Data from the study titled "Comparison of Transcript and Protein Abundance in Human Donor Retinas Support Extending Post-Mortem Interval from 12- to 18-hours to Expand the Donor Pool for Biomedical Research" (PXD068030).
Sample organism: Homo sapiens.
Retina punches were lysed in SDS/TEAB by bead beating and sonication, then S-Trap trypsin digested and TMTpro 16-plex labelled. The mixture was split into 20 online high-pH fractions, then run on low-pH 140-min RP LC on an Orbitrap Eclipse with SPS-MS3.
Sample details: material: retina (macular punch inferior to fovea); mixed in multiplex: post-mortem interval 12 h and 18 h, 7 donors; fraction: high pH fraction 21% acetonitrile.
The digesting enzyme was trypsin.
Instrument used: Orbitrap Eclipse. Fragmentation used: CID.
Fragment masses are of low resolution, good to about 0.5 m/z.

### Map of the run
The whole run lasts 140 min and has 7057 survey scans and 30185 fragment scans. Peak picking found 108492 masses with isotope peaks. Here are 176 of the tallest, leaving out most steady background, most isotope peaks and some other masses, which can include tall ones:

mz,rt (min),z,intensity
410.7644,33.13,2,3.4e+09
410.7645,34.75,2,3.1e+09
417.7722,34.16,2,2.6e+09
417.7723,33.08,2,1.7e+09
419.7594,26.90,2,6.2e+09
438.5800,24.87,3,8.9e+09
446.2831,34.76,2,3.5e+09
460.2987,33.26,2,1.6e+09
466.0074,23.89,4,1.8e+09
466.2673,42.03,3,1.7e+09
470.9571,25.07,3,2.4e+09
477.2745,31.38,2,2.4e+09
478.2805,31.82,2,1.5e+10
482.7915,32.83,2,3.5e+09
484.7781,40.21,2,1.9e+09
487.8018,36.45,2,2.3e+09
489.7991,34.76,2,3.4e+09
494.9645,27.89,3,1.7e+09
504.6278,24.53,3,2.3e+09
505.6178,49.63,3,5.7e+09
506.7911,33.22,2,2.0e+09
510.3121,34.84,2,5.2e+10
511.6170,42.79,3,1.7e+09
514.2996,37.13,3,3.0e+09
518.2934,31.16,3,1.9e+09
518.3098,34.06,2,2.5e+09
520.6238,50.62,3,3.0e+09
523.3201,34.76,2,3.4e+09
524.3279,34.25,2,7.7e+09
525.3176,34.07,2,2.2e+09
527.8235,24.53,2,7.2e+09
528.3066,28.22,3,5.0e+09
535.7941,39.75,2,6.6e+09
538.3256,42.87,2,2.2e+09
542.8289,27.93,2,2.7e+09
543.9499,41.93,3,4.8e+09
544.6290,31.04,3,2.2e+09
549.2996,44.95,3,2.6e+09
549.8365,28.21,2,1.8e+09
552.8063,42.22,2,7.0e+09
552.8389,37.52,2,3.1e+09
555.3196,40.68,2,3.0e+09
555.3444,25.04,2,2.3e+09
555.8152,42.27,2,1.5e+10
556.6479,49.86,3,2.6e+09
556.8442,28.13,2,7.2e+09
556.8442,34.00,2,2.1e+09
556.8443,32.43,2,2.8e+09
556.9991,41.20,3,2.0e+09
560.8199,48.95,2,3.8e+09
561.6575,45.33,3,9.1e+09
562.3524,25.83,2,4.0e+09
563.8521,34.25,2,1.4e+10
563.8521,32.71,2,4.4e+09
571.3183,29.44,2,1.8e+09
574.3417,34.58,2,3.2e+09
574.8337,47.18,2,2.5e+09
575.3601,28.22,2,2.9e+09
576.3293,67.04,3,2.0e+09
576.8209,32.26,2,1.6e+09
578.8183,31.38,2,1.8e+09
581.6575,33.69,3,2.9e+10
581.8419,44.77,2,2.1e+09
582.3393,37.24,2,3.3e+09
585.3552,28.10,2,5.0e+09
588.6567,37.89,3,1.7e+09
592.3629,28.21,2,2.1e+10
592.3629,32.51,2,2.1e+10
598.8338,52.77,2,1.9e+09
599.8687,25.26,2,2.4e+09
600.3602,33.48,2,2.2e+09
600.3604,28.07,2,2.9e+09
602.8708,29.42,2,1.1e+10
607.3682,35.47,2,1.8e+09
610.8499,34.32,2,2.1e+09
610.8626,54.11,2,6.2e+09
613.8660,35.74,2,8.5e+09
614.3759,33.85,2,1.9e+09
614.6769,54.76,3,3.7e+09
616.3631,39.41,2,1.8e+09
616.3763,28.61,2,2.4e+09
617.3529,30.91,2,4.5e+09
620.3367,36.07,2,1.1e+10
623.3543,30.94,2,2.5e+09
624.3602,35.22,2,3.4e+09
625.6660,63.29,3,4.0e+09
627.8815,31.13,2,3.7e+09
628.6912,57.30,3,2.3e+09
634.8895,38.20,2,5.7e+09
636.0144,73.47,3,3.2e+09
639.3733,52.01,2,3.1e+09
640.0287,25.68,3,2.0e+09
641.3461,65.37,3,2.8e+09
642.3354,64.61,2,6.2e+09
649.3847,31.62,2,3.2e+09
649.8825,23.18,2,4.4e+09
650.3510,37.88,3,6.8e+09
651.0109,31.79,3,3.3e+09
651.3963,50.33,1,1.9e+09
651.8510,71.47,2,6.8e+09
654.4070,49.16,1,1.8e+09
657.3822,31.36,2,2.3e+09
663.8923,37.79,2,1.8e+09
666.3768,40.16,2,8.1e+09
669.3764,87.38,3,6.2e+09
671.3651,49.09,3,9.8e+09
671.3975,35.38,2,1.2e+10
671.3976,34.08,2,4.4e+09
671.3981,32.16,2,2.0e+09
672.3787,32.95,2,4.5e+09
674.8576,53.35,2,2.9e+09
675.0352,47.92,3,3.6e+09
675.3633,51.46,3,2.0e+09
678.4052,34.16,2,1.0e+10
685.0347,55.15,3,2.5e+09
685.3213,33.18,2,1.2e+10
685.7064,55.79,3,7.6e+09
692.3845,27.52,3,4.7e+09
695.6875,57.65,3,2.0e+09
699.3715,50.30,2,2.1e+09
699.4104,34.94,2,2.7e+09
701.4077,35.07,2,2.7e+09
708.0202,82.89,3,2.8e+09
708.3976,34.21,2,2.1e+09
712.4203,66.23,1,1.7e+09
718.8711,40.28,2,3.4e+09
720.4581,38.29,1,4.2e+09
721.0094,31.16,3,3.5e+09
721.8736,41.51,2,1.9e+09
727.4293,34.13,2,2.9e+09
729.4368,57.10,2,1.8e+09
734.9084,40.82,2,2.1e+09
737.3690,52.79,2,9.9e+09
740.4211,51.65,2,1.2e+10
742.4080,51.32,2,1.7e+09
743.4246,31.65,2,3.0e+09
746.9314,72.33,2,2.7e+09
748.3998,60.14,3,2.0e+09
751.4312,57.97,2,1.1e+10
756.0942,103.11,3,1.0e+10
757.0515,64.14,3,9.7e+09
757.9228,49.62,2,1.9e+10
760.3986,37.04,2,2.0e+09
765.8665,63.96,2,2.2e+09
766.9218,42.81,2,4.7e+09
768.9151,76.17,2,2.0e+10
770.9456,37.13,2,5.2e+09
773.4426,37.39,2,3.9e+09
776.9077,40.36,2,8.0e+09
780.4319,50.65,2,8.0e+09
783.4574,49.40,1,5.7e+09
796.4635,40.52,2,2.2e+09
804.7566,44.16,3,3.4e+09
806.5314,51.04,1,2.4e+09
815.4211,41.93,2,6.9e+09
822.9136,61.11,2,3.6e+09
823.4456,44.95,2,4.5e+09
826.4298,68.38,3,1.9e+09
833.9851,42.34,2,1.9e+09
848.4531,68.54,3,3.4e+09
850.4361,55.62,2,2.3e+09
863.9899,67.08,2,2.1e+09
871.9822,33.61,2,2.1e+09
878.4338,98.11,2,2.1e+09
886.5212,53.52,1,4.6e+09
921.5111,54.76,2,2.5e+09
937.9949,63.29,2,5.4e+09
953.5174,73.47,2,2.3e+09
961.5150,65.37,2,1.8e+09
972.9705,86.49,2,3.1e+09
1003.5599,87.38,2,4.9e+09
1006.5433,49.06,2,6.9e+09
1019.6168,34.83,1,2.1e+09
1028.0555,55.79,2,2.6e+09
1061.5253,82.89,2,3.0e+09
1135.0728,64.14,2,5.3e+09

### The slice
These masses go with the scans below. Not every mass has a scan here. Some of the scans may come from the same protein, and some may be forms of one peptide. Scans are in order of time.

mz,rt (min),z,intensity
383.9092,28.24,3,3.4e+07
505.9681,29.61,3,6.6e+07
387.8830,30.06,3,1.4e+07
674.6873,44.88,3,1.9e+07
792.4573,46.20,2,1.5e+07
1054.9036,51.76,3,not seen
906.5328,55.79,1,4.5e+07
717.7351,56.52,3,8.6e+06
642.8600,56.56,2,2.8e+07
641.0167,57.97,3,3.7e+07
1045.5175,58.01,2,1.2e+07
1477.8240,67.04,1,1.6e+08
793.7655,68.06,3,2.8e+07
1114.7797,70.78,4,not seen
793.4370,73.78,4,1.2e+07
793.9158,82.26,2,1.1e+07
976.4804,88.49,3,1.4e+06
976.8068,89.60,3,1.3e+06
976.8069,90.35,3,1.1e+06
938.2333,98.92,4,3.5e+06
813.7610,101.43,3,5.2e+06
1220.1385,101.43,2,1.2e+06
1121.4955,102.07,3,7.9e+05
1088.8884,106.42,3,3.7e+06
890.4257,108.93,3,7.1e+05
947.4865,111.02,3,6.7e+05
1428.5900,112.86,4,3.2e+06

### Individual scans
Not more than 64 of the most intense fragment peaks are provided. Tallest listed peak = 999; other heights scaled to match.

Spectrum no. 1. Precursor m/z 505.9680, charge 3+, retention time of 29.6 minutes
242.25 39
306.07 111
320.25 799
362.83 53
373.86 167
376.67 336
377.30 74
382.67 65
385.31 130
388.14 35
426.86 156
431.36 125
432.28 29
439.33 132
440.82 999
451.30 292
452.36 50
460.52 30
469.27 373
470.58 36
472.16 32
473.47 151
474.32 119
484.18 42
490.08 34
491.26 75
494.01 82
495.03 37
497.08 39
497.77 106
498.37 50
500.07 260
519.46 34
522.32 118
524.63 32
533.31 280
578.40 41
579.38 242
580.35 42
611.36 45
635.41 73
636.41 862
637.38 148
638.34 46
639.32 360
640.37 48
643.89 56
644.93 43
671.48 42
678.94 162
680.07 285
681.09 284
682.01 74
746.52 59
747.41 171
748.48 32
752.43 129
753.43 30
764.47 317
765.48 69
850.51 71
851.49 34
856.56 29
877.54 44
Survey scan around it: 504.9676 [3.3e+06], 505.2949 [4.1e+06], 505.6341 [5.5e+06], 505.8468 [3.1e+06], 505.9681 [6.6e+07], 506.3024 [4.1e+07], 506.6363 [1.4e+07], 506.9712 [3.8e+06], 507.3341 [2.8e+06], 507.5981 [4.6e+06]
Match: (tmtpro)-AYRGQGQK(tmtpro) (confidence 90%)
Interpreted peaks: 451.30 y1; 579.38 y2; 636.41 y3; 764.47 y4; 752.43 b4; 376.67 b4++; 440.82 b5++; 469.27 b6++; 533.31 b7++; 747.41 y4-NH3; 500.07 precursor-H2O+++; 452.36 y1 13C; 580.35 y2 13C; 637.38 y3 13C; 748.48 y4-NH3 13C; 753.43 b4 13C; 765.48 y4 13C

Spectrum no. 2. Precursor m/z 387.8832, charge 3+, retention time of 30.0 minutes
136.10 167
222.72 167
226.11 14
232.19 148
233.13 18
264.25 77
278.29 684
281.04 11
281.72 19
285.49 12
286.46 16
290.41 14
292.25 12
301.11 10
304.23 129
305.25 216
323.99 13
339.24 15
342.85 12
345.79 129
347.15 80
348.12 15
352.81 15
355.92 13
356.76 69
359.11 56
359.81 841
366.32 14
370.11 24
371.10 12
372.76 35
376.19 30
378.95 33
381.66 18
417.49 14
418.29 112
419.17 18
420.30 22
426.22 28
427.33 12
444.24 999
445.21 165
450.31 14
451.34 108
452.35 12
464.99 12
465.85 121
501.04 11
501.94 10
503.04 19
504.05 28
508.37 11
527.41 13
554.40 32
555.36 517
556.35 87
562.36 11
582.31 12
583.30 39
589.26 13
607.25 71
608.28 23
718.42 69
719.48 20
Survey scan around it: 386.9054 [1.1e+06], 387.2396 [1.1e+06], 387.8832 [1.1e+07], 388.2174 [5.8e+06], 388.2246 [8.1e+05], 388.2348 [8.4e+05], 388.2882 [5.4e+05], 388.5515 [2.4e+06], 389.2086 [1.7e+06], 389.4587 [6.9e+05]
Match: (tmtpro)-LHYPN(deam)GR (confidence 95%)
Interpreted peaks: 232.19 y2; 347.15 y3; 444.24 y4; 222.72 y4++; 607.25 y5; 304.23 y5++; 372.76 y6++; 418.29 b1; 555.36 b2; 278.29 b2++; 718.42 b3; 359.81 b3++; 465.85 b5++; 136.10 immonium Y; 419.17 b1 13C; 445.21 y4 13C; 556.35 b2 13C; 608.28 y5 13C; 719.48 b3 13C

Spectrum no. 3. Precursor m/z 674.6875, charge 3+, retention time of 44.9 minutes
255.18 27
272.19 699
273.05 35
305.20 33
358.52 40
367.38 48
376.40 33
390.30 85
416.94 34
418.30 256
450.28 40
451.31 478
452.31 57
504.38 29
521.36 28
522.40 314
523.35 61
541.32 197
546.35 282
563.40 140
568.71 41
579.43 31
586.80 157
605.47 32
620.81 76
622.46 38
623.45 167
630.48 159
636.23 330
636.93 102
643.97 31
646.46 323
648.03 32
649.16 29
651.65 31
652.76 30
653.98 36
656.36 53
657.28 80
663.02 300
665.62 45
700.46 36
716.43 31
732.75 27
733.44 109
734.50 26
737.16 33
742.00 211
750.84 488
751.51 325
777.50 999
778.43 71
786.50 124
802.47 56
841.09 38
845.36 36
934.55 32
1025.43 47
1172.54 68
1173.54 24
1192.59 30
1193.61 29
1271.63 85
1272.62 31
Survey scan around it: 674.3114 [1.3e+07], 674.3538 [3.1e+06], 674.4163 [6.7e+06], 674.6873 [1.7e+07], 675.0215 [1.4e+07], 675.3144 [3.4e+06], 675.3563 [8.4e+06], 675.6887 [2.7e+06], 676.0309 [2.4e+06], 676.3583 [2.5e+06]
Match: (tmtpro)-ETDQSC(cam)FVQTAK(tmtpro) (confidence 99%)
Interpreted peaks: 451.31 y1; 522.40 y2; 623.45 y3; 751.51 y4; 376.40 y4++; 579.43 y7++; 1025.43 b6; 1172.54 b7; 586.80 b7++; 1271.63 b8; 636.23 b8++; 700.46 b9++; 750.84 b10++; 605.47 y3-H2O; 733.44 y4-H2O; 742.00 b10-H2O++; 777.50 b11-H2O++; 622.46 a3; 452.31 y1 13C; 523.35 y2 13C; 1173.54 b7 13C; 1272.62 b8 13C

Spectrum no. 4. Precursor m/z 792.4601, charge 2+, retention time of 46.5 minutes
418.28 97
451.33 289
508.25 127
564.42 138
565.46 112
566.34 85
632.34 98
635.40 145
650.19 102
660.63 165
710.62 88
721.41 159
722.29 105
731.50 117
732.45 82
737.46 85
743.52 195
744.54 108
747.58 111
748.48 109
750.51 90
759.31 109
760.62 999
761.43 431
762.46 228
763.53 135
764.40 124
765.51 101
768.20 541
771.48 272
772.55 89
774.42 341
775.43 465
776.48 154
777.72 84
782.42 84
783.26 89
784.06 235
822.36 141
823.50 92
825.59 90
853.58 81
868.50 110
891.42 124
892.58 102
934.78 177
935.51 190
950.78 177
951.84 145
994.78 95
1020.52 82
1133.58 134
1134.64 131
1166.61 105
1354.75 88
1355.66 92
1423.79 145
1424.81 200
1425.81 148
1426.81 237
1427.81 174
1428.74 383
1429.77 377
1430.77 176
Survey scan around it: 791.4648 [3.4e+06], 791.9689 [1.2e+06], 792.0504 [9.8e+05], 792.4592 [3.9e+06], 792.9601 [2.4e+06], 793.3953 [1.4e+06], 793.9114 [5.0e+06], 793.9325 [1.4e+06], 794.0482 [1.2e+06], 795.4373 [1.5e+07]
Match: (tmtpro)-LSEQEELK(tmtpro) (confidence 90%)
Interpreted peaks: 451.33 y1; 564.42 y2; 822.36 y4; 1166.61 y7; 418.28 b1; 891.42 b5; 1020.52 b6; 1133.58 b7; 823.50 y4 13C

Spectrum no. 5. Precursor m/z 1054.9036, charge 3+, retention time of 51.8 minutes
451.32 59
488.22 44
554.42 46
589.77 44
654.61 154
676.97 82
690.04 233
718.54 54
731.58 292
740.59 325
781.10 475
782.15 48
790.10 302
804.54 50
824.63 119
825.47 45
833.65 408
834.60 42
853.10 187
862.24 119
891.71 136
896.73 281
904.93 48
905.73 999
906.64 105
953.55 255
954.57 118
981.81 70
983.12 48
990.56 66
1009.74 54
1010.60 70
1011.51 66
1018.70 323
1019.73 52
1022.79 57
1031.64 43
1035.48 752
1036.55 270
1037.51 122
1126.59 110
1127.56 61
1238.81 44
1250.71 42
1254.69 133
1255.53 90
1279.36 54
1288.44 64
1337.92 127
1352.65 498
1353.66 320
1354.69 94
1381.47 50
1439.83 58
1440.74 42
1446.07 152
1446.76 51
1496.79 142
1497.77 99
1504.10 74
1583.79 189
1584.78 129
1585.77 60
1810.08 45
Match: (tmtpro)-K(tmtpro)ELQAEATVSGSPEAPGTNVVSEPR via the M+1 peak (confidence 99%)
Interpreted peaks: 488.22 y4; 451.32 y8++; 1126.59 y11; 1352.65 y13; 676.97 y13++; 1439.83 y14; 1496.79 y15; 1583.79 y16; 554.42 b4++; 654.61 b6++; 690.04 b7++; 740.59 b8++; 790.10 b9++; 833.65 b10++; 862.24 b11++; 1810.08 b12; 905.73 b12++; 1018.70 b14++; 1238.81 b19++; 1288.44 b20++; 1337.92 b21++; 1381.47 b22++; 1446.07 b23++; 731.58 b8-H2O++; 824.63 b10-H2O++; 896.73 b12-H2O++; 1009.74 b14-H2O++; 1279.36 b20-H2O++; 1127.56 y11 13C; 1353.66 y13 13C; 1440.74 y14 13C; 1497.77 y15 13C; 1584.78 y16 13C

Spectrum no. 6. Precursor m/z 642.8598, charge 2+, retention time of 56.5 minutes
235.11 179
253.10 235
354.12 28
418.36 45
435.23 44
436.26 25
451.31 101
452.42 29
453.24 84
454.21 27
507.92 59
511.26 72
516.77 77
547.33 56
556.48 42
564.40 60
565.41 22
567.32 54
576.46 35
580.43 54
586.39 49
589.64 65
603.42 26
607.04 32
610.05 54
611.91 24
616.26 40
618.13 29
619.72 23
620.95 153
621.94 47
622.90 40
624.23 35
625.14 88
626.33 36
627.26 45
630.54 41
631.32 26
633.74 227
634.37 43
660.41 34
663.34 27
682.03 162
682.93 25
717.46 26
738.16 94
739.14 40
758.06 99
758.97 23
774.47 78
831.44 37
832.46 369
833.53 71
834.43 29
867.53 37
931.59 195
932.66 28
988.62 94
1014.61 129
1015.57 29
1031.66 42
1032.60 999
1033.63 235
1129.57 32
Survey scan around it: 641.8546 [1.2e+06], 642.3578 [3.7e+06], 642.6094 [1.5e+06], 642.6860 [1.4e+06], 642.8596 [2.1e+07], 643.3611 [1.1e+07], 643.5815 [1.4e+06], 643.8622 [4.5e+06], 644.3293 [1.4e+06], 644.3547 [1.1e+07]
Match: (tmtpro)-ELSAEYLR (confidence 90%)
Interpreted peaks: 451.31 y3; 580.43 y4; 738.16 y6; 547.33 b2; 616.26 b3-H2O; 633.74 precursor-H2O++; 452.42 y3 13C; 739.14 y6 13C

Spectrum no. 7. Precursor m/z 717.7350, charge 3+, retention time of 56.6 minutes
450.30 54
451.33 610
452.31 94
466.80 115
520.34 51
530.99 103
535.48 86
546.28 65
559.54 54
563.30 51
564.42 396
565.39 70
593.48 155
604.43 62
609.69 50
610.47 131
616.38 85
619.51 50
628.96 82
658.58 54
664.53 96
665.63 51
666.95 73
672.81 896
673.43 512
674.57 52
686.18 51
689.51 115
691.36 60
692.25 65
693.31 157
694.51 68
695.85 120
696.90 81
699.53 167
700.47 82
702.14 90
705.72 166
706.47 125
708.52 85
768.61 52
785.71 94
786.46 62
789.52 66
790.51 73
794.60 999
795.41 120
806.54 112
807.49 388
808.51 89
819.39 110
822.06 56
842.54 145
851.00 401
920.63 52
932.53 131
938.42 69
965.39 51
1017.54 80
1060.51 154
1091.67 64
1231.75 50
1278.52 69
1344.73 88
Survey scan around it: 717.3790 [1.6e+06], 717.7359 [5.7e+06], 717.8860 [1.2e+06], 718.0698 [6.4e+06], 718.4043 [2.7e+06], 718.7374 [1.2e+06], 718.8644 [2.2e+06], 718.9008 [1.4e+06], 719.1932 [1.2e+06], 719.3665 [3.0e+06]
Match: (tmtpro)-EEQQLQGNINELK(tmtpro) (confidence 99%)
Interpreted peaks: 451.33 y1; 564.42 y2; 693.31 y3; 807.49 y4; 920.63 y5; 1091.67 y7; 610.47 y8++; 666.95 y9++; 563.30 b2; 691.36 b3; 819.39 b4; 932.53 b5; 466.80 b5++; 1060.51 b6; 530.99 b6++; 559.54 b7++; 1231.75 b8; 616.38 b8++; 1344.73 b9; 672.81 b9++; 794.60 b11++; 851.00 b12++; 789.52 y4-H2O; 790.51 y4-NH3; 452.31 y1 13C; 565.39 y2 13C; 808.51 y4 13C

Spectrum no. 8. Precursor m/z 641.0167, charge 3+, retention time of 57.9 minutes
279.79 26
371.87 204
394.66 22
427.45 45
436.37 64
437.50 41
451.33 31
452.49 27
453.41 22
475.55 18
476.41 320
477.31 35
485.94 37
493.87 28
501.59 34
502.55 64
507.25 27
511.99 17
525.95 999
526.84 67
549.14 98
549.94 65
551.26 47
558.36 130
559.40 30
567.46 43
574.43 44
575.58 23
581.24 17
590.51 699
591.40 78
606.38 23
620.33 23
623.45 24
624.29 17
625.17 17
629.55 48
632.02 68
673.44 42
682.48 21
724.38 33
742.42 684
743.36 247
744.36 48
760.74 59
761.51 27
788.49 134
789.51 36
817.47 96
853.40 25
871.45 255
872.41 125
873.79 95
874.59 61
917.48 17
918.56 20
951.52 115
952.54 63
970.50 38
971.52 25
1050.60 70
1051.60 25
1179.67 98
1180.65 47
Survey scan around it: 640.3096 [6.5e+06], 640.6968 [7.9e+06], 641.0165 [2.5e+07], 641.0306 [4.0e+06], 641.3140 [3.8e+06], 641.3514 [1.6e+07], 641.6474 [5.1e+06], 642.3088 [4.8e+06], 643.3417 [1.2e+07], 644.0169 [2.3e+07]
Match: (tmtpro)-VAVVDYVEPSPQGTR (confidence 99%)
Interpreted peaks: 558.36 y5; 742.42 y7; 371.87 y7++; 871.45 y8; 436.37 y8++; 970.50 y9; 485.94 y9++; 567.46 y10++; 574.43 b3; 673.44 b4; 788.49 b5; 951.52 b6; 476.41 b6++; 1050.60 b7; 525.95 b7++; 1179.67 b8; 590.51 b8++; 682.48 b10++; 873.79 b14++; 853.40 y8-H2O; 559.40 y5 13C; 743.36 y7 13C; 789.51 b5 13C; 872.41 y8 13C; 971.52 y9 13C; 1051.60 b7 13C; 1180.65 b8 13C

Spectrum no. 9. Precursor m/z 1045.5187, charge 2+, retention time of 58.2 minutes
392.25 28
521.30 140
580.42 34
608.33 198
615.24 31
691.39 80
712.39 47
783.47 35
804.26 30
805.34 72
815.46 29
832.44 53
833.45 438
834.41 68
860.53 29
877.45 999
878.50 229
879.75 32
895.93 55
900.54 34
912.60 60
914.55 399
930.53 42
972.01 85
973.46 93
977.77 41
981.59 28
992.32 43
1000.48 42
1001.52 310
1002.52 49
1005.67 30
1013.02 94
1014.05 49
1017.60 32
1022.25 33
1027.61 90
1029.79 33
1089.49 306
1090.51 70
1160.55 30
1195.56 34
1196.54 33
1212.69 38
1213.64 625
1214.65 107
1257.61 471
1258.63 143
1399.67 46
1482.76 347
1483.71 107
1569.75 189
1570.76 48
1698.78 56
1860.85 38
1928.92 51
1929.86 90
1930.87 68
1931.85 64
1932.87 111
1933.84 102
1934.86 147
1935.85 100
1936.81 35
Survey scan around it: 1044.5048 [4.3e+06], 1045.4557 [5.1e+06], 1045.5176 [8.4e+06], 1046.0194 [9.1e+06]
Match: (tmtpro)-SESPQPAPDWGSQRPF (confidence 99%)
Interpreted peaks: 691.39 y6; 877.45 y7; 992.32 y8; 1089.49 y9; 1160.55 y10; 1257.61 y11; 1482.76 y13; 1569.75 y14; 1698.78 y15; 392.25 b1; 521.30 b2; 608.33 b3; 833.45 b5; 930.53 b6; 1001.52 b7; 1213.64 b9; 1399.67 b10; 914.55 b14++; 860.53 y7-NH3; 815.46 b5-H2O; 912.60 b6-H2O; 1195.56 b9-H2O; 580.42 a3; 973.46 a7; 834.41 b5 13C; 878.50 y7 13C; 1002.52 b7 13C; 1090.51 y9 13C; 1214.65 b9 13C; 1258.63 y11 13C; 1483.71 y13 13C; 1570.76 y14 13C

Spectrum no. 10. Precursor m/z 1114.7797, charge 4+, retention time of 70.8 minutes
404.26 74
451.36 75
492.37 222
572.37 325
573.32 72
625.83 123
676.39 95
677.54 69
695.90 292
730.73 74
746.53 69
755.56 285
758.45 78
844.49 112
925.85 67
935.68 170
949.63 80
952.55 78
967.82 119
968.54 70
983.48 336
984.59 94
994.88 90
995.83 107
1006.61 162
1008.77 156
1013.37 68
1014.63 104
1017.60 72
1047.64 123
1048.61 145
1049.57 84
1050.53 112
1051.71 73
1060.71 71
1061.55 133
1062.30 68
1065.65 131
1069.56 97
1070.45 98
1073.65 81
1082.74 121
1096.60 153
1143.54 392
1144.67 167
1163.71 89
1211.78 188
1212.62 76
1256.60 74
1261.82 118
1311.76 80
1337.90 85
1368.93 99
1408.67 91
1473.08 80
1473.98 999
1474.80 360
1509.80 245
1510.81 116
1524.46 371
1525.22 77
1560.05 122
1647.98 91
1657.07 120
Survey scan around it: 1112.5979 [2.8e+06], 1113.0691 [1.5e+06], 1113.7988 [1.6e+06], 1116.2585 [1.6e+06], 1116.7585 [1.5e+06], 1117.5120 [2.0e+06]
Match: (tmtpro)-VGSQGSDLDSSATPINTVDVNNESSSEGFIC(cam)PQC(cam)M(ox)K(tmtpro) via the M+1 peak (confidence 95%)
Interpreted peaks: 451.36 y1; 758.45 y3; 983.48 y5; 492.37 y5++; 1143.54 y6; 572.37 y6++; 1256.60 y7; 925.85 y13++; 1047.64 y15++; 1211.78 y18++; 1311.76 y20++; 1368.93 y21++; 1473.98 y23++; 1524.46 y24++; 1560.05 y25++; 404.26 b1; 676.39 b4; 1048.61 b8; 1163.71 b9; 625.83 b10++; 1408.67 b12; 1509.80 b13; 755.56 b13++; 1017.60 b18++; 1657.07 b30++; 1008.77 b18-H2O++; 1337.90 b24-H2O++; 1647.98 b30-H2O++; 984.59 y5 13C; 1049.57 b8 13C; 1144.67 y6 13C; 1510.81 b13 13C

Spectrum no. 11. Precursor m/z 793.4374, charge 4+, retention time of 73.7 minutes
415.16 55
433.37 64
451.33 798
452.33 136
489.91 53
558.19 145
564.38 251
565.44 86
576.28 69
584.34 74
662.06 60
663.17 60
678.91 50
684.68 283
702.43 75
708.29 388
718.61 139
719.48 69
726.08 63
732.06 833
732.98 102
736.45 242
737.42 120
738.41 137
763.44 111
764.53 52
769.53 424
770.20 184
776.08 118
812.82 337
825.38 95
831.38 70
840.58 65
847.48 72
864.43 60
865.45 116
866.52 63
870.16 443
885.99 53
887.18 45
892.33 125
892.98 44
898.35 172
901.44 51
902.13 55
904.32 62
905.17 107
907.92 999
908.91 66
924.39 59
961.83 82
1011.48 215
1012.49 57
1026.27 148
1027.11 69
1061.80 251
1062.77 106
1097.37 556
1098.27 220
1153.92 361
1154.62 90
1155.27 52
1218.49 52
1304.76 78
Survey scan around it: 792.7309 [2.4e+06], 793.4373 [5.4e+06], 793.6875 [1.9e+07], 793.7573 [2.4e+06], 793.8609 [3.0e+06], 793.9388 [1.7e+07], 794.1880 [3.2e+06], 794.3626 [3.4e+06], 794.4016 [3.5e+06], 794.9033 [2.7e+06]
Match: (tmtpro)-VDK(tmtpro)IEELDQENEAALEN(deam)GIK(tmtpro) (confidence 90%)
Interpreted peaks: 451.33 y1; 564.38 y2; 736.45 y4; 865.45 y5; 489.91 y6++; 662.06 b6++; 718.61 b7++; 776.08 b8++; 961.83 b11++; 1026.27 b12++; 1061.80 b13++; 1097.37 b14++; 1153.92 b15++; 847.48 y5-H2O; 452.33 y1 13C; 565.44 y2 13C; 737.42 y4 13C; 866.52 y5 13C

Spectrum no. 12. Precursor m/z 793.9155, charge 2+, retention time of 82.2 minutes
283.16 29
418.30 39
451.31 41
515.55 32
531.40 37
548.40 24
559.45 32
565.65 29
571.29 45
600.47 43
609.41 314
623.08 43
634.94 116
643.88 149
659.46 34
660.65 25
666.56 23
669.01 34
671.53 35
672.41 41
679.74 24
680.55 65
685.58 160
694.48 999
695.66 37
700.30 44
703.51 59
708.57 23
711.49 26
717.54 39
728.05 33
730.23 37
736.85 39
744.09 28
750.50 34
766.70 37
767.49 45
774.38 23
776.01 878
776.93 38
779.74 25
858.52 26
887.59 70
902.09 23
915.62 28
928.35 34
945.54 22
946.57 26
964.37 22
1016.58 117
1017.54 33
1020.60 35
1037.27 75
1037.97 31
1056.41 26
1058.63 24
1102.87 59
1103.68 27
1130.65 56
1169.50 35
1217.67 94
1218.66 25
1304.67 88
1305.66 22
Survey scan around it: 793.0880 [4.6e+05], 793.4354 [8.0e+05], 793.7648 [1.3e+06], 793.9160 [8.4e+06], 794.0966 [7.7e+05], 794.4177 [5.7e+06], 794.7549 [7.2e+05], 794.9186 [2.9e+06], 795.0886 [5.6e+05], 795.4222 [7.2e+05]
Match: (tmtpro)-IIQDLENSSTY (confidence 90%)
Interpreted peaks: 283.16 y2; 571.29 y5; 700.30 y6; 928.35 y8; 1056.41 y9; 1169.50 y10; 418.30 b1; 531.40 b2; 659.46 b3; 774.38 b4; 887.59 b5; 1016.58 b6; 1130.65 b7; 1217.67 b8; 1304.67 b9; 1017.54 b6 13C; 1218.66 b8 13C; 1305.66 b9 13C

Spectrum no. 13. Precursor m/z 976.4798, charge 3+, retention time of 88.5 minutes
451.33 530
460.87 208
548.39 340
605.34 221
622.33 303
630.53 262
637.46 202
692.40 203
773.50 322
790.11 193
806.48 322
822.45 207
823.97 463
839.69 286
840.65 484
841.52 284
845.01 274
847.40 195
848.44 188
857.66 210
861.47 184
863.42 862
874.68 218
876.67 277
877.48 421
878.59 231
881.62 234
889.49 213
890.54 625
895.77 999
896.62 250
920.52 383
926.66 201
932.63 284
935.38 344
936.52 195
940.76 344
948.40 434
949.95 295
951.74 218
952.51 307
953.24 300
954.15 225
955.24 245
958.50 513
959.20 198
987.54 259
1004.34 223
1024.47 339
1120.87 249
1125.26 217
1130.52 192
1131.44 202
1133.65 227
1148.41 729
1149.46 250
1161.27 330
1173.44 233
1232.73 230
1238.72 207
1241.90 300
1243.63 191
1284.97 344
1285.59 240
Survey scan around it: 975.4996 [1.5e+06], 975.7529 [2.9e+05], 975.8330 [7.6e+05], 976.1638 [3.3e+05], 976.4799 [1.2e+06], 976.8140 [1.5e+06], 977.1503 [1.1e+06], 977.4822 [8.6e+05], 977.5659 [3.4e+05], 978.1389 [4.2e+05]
Match: (tmtpro)-ELLLTLDDSFNDVGSDNSNQSSPR (confidence 90%)
Interpreted peaks: 889.49 y8; 1004.34 y9; 1148.41 y11; 773.50 b4; 874.68 b5; 890.54 b13++; 1120.87 b18++; 1241.90 b20++; 1284.97 b21++; 1130.52 y11-H2O; 1131.44 y11-NH3; 881.62 b13-H2O++; 1232.73 b20-H2O++; 987.54 b6 or y9-NH3; 1149.46 y11 13C

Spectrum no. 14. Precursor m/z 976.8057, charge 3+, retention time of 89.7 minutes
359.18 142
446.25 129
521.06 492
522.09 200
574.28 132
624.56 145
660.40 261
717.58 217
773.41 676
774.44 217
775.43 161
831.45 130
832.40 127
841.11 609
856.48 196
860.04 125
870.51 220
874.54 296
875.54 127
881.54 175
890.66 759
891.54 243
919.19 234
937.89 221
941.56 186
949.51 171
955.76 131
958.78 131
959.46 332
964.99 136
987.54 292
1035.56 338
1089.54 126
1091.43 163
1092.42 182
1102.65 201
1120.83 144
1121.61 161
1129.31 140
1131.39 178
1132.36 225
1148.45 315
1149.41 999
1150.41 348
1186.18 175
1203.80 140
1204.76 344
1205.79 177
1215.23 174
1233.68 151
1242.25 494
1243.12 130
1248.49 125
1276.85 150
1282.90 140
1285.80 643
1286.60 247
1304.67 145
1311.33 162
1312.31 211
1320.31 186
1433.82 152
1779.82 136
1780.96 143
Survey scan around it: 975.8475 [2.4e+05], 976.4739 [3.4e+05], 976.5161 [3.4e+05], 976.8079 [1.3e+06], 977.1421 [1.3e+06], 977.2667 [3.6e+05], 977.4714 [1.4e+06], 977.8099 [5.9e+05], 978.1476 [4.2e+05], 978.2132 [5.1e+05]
Compared with scan 13, this peptide measures about 0.98 Da heavier. Shared peaks include scan 13's b4, b5, b13++ and b20++.
Match: (tmtpro)-ELLLTLDDSFNDVGSDN(deam)SNQSSPR (confidence 85%); else (tmtpro)-ELLLTLDDSFNDVGSDNSN(deam)QSSPR (confidence 10%)
Interpreted peaks for the first candidate: 359.18 y3; 446.25 y4; 574.28 y5; 1092.42 y10; 1149.41 y11; 1248.49 y12; 660.40 b3; 773.41 b4; 874.54 b5; 987.54 b6; 1102.65 b7; 1304.67 b9; 841.11 b12++; 1779.82 b13; 890.66 b13++; 919.19 b14++; 1242.25 b20++; 1285.80 b21++; 1131.39 y11-H2O; 1132.36 y11-NH3; 1433.82 b10-H2O; 881.54 b13-H2O++; 1320.31 b22-H2O++; 856.48 y16++ or b5-H2O; 774.44 b4 13C; 875.54 b5 13C; 1150.41 y11 13C; 1780.96 b13 13C

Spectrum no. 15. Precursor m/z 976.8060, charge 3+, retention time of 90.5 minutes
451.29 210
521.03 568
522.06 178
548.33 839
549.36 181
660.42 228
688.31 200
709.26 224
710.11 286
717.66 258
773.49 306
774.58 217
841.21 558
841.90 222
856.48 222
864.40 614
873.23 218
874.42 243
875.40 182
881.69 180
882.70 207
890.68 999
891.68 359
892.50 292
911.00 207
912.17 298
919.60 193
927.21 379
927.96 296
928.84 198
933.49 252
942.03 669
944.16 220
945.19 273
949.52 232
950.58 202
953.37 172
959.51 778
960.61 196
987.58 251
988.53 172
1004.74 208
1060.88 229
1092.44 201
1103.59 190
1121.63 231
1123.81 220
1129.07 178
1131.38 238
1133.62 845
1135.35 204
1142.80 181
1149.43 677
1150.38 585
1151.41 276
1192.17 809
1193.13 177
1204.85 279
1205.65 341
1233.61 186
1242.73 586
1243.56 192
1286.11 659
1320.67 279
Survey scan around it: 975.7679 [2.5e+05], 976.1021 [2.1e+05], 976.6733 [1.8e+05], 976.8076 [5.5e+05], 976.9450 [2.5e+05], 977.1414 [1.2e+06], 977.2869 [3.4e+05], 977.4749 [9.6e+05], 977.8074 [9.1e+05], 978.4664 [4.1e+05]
The same precursor as scan 14. The peaks in common include scan 14's b3, b4, b5, b6, b12++, b13++, y10 and y11.
Match: (tmtpro)-ELLLTLDDSFNDVGSDN(deam)SNQSSPR (confidence 60%); else (tmtpro)-ELLLTLDDSFNDVGSDNSN(deam)QSSPR (confidence 15%)
Interpreted peaks for the first candidate: 688.31 y6; 1092.44 y10; 1149.43 y11; 1135.35 y21++; 660.42 b3; 773.49 b4; 874.42 b5; 987.58 b6; 841.21 b12++; 890.68 b13++; 1131.38 y11-H2O; 881.69 b13-H2O++; 856.48 y16++ or b5-H2O; 988.53 b6 13C; 1150.38 y11 13C

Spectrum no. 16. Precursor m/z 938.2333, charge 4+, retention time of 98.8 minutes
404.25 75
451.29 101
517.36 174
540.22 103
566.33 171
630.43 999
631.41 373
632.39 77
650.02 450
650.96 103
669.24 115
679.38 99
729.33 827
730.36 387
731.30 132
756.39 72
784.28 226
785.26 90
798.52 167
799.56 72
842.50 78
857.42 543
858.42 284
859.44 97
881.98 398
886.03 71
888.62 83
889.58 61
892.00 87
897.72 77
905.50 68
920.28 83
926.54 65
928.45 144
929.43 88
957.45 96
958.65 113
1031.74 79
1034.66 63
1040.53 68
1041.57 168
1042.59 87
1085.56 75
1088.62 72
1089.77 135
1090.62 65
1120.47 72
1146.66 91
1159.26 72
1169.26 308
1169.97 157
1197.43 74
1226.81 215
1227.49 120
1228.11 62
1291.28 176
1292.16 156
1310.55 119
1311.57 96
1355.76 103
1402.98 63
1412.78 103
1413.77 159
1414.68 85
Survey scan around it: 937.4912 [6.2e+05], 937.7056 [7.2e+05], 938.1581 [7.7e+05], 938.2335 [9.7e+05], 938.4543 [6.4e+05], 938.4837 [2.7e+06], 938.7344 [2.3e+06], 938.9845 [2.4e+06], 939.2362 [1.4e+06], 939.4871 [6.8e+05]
Match: (tmtpro)-VLLPAQDQEDPEEFYVLSETTLAQPQSLER (confidence 99%)
Interpreted peaks: 729.33 y6; 857.42 y7; 928.45 y8; 1120.47 y19++; 1169.26 y20++; 1226.81 y21++; 1291.28 y22++; 1412.78 y24++; 404.25 b1; 517.36 b2; 630.43 b3; 798.52 b5; 926.54 b6; 650.02 b9++; 1413.77 b10; 958.65 b14++; 1089.77 b16++; 1041.57 y9 or b7; 631.41 b3 13C; 730.36 y6 13C; 799.56 b5 13C; 858.42 y7 13C; 929.43 y8 13C; 1414.68 b10 13C

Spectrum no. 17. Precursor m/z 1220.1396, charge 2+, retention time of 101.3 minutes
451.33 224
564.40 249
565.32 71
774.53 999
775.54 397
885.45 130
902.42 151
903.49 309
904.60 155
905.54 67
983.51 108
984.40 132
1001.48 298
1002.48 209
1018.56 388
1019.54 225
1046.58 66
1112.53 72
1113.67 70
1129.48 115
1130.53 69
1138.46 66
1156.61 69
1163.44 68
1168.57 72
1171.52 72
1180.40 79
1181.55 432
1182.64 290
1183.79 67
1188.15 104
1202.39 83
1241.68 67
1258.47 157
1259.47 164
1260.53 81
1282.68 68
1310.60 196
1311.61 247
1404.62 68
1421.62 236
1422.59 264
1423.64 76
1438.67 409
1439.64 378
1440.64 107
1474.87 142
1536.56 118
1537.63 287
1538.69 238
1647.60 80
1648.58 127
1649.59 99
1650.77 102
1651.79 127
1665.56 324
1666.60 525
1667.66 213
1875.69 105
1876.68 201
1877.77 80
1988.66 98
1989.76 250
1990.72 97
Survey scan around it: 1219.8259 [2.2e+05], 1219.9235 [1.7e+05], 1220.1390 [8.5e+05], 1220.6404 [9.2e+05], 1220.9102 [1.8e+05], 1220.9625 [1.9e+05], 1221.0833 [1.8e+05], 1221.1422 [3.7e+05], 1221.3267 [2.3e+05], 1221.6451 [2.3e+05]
Match: NVDMLSELVQEYDEPILK(tmtpro) (confidence 99%)
Interpreted peaks: 451.33 y1; 564.40 y2; 774.53 y4; 903.49 y5; 1018.56 y6; 1181.55 y7; 1310.60 y8; 1438.67 y9; 1537.63 y10; 902.42 b8; 1001.48 b9; 1129.48 b10; 1258.47 b11; 1421.62 b12; 1536.56 b13; 1665.56 b14; 1875.69 b16; 1988.66 b17; 983.51 b9-H2O; 984.40 b9-NH3; 1112.53 b10-NH3; 1241.68 b11-NH3; 1404.62 b12-NH3; 1647.60 b14-H2O; 1648.58 b14-NH3; 885.45 b8-NH3 or y5-H2O; 565.32 y2 13C; 775.54 y4 13C; 904.60 y5 13C; 1002.48 b9 13C; 1019.54 y6 13C; 1130.53 b10 13C; 1182.64 y7 13C; 1439.64 y9 13C; 1538.69 y10 13C; 1649.59 b14-NH3 13C

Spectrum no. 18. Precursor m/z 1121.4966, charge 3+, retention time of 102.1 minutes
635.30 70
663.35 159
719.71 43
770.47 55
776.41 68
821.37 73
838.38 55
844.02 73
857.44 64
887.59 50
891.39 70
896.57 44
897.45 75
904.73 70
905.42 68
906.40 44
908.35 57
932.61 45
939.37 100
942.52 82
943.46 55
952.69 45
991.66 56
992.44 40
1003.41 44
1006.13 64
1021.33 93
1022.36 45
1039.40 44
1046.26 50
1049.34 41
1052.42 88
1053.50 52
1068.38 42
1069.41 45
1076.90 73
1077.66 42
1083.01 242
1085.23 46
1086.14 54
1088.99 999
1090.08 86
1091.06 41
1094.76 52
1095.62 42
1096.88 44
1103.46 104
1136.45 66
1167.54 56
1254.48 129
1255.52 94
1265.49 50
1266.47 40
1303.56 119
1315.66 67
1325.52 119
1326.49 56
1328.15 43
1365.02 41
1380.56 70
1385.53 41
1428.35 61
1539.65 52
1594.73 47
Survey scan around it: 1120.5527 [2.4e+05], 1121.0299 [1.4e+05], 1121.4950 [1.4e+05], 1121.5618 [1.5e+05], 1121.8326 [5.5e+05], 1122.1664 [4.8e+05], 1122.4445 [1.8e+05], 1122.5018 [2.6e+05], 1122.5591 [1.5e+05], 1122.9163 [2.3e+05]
Match: (tmtpro)-ASGDGESLDEDS(ph)EFTLASDFEIGHFFR (confidence 95%)
Interpreted peaks: 663.35 y5; 776.41 y6; 905.42 y7; 1052.42 y8; 1167.54 y9; 1254.48 y10; 1325.52 y11; 1539.65 y13; 770.47 y13++; 844.02 y14++; 635.30 b4; 821.37 b6; 1021.33 b8; 1136.45 b9; 1265.49 b10; 1380.56 b11; 1594.73 b26++; 1315.66 y23-H3PO4++; 1003.41 b8-H2O; 1006.13 b17-H3PO4++; 1088.99 precursor-H3PO4+++; 906.40 y7 13C; 1022.36 b8 13C; 1053.50 y8 13C; 1255.52 y10 13C; 1266.47 b10 13C; 1326.49 y11 13C

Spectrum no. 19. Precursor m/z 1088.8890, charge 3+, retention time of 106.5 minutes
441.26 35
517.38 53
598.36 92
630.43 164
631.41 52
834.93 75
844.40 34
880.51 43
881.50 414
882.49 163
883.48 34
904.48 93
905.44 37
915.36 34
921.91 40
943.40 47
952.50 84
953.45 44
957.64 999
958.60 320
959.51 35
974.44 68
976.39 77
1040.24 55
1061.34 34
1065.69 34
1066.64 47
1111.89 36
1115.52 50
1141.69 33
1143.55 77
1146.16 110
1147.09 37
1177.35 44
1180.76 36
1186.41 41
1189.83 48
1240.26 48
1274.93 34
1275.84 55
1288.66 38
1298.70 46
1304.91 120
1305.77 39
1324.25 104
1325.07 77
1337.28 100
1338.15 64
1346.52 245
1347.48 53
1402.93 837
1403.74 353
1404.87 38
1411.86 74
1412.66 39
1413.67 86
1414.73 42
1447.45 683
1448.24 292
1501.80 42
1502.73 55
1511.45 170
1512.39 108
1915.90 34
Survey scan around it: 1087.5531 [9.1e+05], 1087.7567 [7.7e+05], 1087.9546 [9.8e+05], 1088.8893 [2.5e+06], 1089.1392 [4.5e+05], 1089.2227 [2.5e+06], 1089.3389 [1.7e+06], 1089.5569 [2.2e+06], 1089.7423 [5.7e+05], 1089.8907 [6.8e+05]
Relative to scan 16, this peptide measures about 485.26 Da lighter. The peaks in common include that scan's b2, b3 and b10.
Match: (tmtpro)-VLLPAQDQEDPEEFYVLSETTLAQPQ (confidence 90%)
Interpreted peaks: 974.44 y9; 517.38 b2; 630.43 b3; 1298.70 b9; 1413.67 b10; 1915.90 b14; 1040.24 b15++; 1146.16 b17++; 1189.83 b18++; 1304.91 b20++; 1411.86 b22++; 1447.45 b23++; 1511.45 b24++; 1180.76 b18-H2O++; 1346.52 b21-H2O++; 1402.93 b22-H2O++; 1141.69 a8; 631.41 b3 13C; 1414.73 b10 13C

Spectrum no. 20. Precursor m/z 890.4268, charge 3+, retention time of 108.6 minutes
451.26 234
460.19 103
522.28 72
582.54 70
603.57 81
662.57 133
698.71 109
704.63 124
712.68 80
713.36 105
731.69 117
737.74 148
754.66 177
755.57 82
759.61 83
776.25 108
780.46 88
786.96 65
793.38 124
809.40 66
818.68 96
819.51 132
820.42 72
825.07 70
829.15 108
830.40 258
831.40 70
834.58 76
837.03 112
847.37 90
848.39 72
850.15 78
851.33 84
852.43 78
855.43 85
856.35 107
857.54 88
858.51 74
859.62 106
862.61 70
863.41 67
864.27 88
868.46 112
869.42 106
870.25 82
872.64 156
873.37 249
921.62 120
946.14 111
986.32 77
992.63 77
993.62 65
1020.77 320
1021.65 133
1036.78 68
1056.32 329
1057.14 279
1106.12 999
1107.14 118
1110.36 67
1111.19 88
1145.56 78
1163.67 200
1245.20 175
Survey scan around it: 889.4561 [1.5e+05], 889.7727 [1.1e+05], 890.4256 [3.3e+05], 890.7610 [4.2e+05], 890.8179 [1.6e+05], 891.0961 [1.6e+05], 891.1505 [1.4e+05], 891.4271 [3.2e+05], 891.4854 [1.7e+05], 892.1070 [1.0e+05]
Match: (tmtpro)-INEAFIEMATTEDAQAAVDYY (confidence 60%)
Interpreted peaks: 460.19 y3; 992.63 b6; 1020.77 b16++; 1056.32 b17++; 862.61 b5-NH3

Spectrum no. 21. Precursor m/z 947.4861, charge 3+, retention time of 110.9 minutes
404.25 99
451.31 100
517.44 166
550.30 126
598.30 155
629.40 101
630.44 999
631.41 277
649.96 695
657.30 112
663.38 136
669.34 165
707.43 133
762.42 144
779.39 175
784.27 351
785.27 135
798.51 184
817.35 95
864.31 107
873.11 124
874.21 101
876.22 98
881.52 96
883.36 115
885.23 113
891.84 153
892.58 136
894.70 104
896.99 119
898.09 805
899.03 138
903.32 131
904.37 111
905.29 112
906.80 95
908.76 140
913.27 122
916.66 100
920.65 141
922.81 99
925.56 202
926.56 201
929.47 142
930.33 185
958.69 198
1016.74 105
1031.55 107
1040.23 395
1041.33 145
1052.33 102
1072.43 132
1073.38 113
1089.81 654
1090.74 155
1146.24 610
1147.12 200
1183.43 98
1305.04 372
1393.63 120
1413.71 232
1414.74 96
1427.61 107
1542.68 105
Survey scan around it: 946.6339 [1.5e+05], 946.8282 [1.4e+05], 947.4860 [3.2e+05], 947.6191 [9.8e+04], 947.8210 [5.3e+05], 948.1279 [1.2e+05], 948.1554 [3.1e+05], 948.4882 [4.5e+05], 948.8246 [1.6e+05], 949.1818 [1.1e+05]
Against scan 19, the neutral mass is about 424.21 Da lighter. Shared peaks include scan 19's b2, b3, b10, b15++, b17++ and b20++. Shifted by that mass: that scan's y9 to 550.30 (y5 here).
Match: (tmtpro)-VLLPAQDQEDPEEFYVLSETTL (confidence 99%)
Interpreted peaks: 550.30 y5; 663.38 y6; 762.42 y7; 925.56 y8; 1072.43 y9; 1427.61 y12; 1542.68 y13; 404.25 b1; 517.44 b2; 630.44 b3; 798.51 b5; 649.96 b9++; 1413.71 b10; 885.23 b13++; 958.69 b14++; 1040.23 b15++; 1089.81 b16++; 1146.24 b17++; 1305.04 b20++; 631.41 b3 13C; 1073.38 y9 13C; 1414.74 b10 13C

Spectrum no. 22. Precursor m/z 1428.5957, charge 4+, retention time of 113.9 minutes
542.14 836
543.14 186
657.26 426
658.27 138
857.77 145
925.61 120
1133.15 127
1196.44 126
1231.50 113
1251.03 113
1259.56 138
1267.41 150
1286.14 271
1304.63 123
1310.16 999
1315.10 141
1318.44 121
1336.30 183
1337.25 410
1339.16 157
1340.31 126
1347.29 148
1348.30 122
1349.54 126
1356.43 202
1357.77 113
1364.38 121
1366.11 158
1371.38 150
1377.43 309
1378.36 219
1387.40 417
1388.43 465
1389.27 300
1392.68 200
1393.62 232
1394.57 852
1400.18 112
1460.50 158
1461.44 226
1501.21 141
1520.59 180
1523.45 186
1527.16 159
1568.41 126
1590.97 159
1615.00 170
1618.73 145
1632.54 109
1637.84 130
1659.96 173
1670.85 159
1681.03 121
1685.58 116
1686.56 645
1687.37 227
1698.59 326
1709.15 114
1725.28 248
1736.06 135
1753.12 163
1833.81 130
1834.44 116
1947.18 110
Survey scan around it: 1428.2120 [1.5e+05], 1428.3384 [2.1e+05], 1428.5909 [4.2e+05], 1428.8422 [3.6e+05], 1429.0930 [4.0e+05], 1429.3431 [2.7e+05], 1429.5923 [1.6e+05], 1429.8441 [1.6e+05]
Match: unidentified

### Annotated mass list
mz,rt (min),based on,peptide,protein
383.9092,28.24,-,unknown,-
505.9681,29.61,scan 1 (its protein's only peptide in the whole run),(tmtpro)-AYRGQGQK(tmtpro),SNRPE (rests on one peptide)
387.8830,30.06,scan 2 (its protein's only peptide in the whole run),(tmtpro)-LHYPN(deam)GR,GSTA4 (rests on one peptide)
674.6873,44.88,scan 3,(tmtpro)-ETDQSC(cam)FVQTAK(tmtpro),TRIM36
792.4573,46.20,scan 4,(tmtpro)-LSEQEELK(tmtpro),SMCHD1
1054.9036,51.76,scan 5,(tmtpro)-K(tmtpro)ELQAEATVSGSPEAPGTNVVSEPR via the M+1 peak,UBXN6
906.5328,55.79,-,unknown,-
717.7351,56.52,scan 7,(tmtpro)-EEQQLQGNINELK(tmtpro),EEA1
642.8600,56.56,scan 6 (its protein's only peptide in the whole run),(tmtpro)-ELSAEYLR,BOLA2 (rests on one peptide)
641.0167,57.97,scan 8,(tmtpro)-VAVVDYVEPSPQGTR,TXNRD2
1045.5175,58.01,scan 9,(tmtpro)-SESPQPAPDWGSQRPF,HAX1
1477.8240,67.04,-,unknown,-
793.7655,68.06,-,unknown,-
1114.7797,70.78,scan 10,(tmtpro)-VGSQGSDLDSSATPINTVDVNNESSSEGFIC(cam)PQC(cam)M(ox)K(tmtpro) via the M+1 peak,EEA1
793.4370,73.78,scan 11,(tmtpro)-VDK(tmtpro)IEELDQENEAALEN(deam)GIK(tmtpro),MATR3
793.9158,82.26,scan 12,(tmtpro)-IIQDLENSSTY,TRIM36
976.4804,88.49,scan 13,(tmtpro)-ELLLTLDDSFNDVGSDNSNQSSPR,TRIM36
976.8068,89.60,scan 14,(tmtpro)-ELLLTLDDSFNDVGSDN(deam)SNQSSPR (site uncertain),TRIM36
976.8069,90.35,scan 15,(tmtpro)-ELLLTLDDSFNDVGSDN(deam)SNQSSPR (uncertain),"TRIM36, if the peptide is right"
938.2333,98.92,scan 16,(tmtpro)-VLLPAQDQEDPEEFYVLSETTLAQPQSLER,UBXN6
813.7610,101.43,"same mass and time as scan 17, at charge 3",NVDMLSELVQEYDEPILK(tmtpro),NAP1L4
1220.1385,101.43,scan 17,NVDMLSELVQEYDEPILK(tmtpro),NAP1L4
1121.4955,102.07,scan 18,(tmtpro)-ASGDGESLDEDS(ph)EFTLASDFEIGHFFR,NAP1L4
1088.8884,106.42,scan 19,(tmtpro)-VLLPAQDQEDPEEFYVLSETTLAQPQ,UBXN6
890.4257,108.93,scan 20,(tmtpro)-INEAFIEMATTEDAQAAVDYY (uncertain),"MATR3, if the peptide is right"
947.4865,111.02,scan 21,(tmtpro)-VLLPAQDQEDPEEFYVLSETTL,UBXN6
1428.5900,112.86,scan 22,unknown,-

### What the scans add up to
- Scans 3, 12, 13 and 14: 3 peptides of E3 ubiquitin-protein ligase TRIM36 (TRIM36, Q9NQ86). These scans cover residues 59-82, 358-369 and 474-484 of its 728 residues. Scan 15 may belong here too.
- Scans 5, 16, 19 and 21: 4 peptides of UBX domain-containing protein 6 (UBXN6, Q9BZV1). These scans cover residues 85-109 and 226-255 of its 441 residues.
- Scans 7 and 10: 2 peptides of Early endosome antigen 1 (EEA1, Q15075). These scans cover residues 13-48 and 953-965 of its 1411 residues.
- Scans 17 and 18: 2 peptides of Nucleosome assembly protein 1-like 4 (NAP1L4, Q99733). These scans cover residues 169-186 and 298-324 of its 375 residues.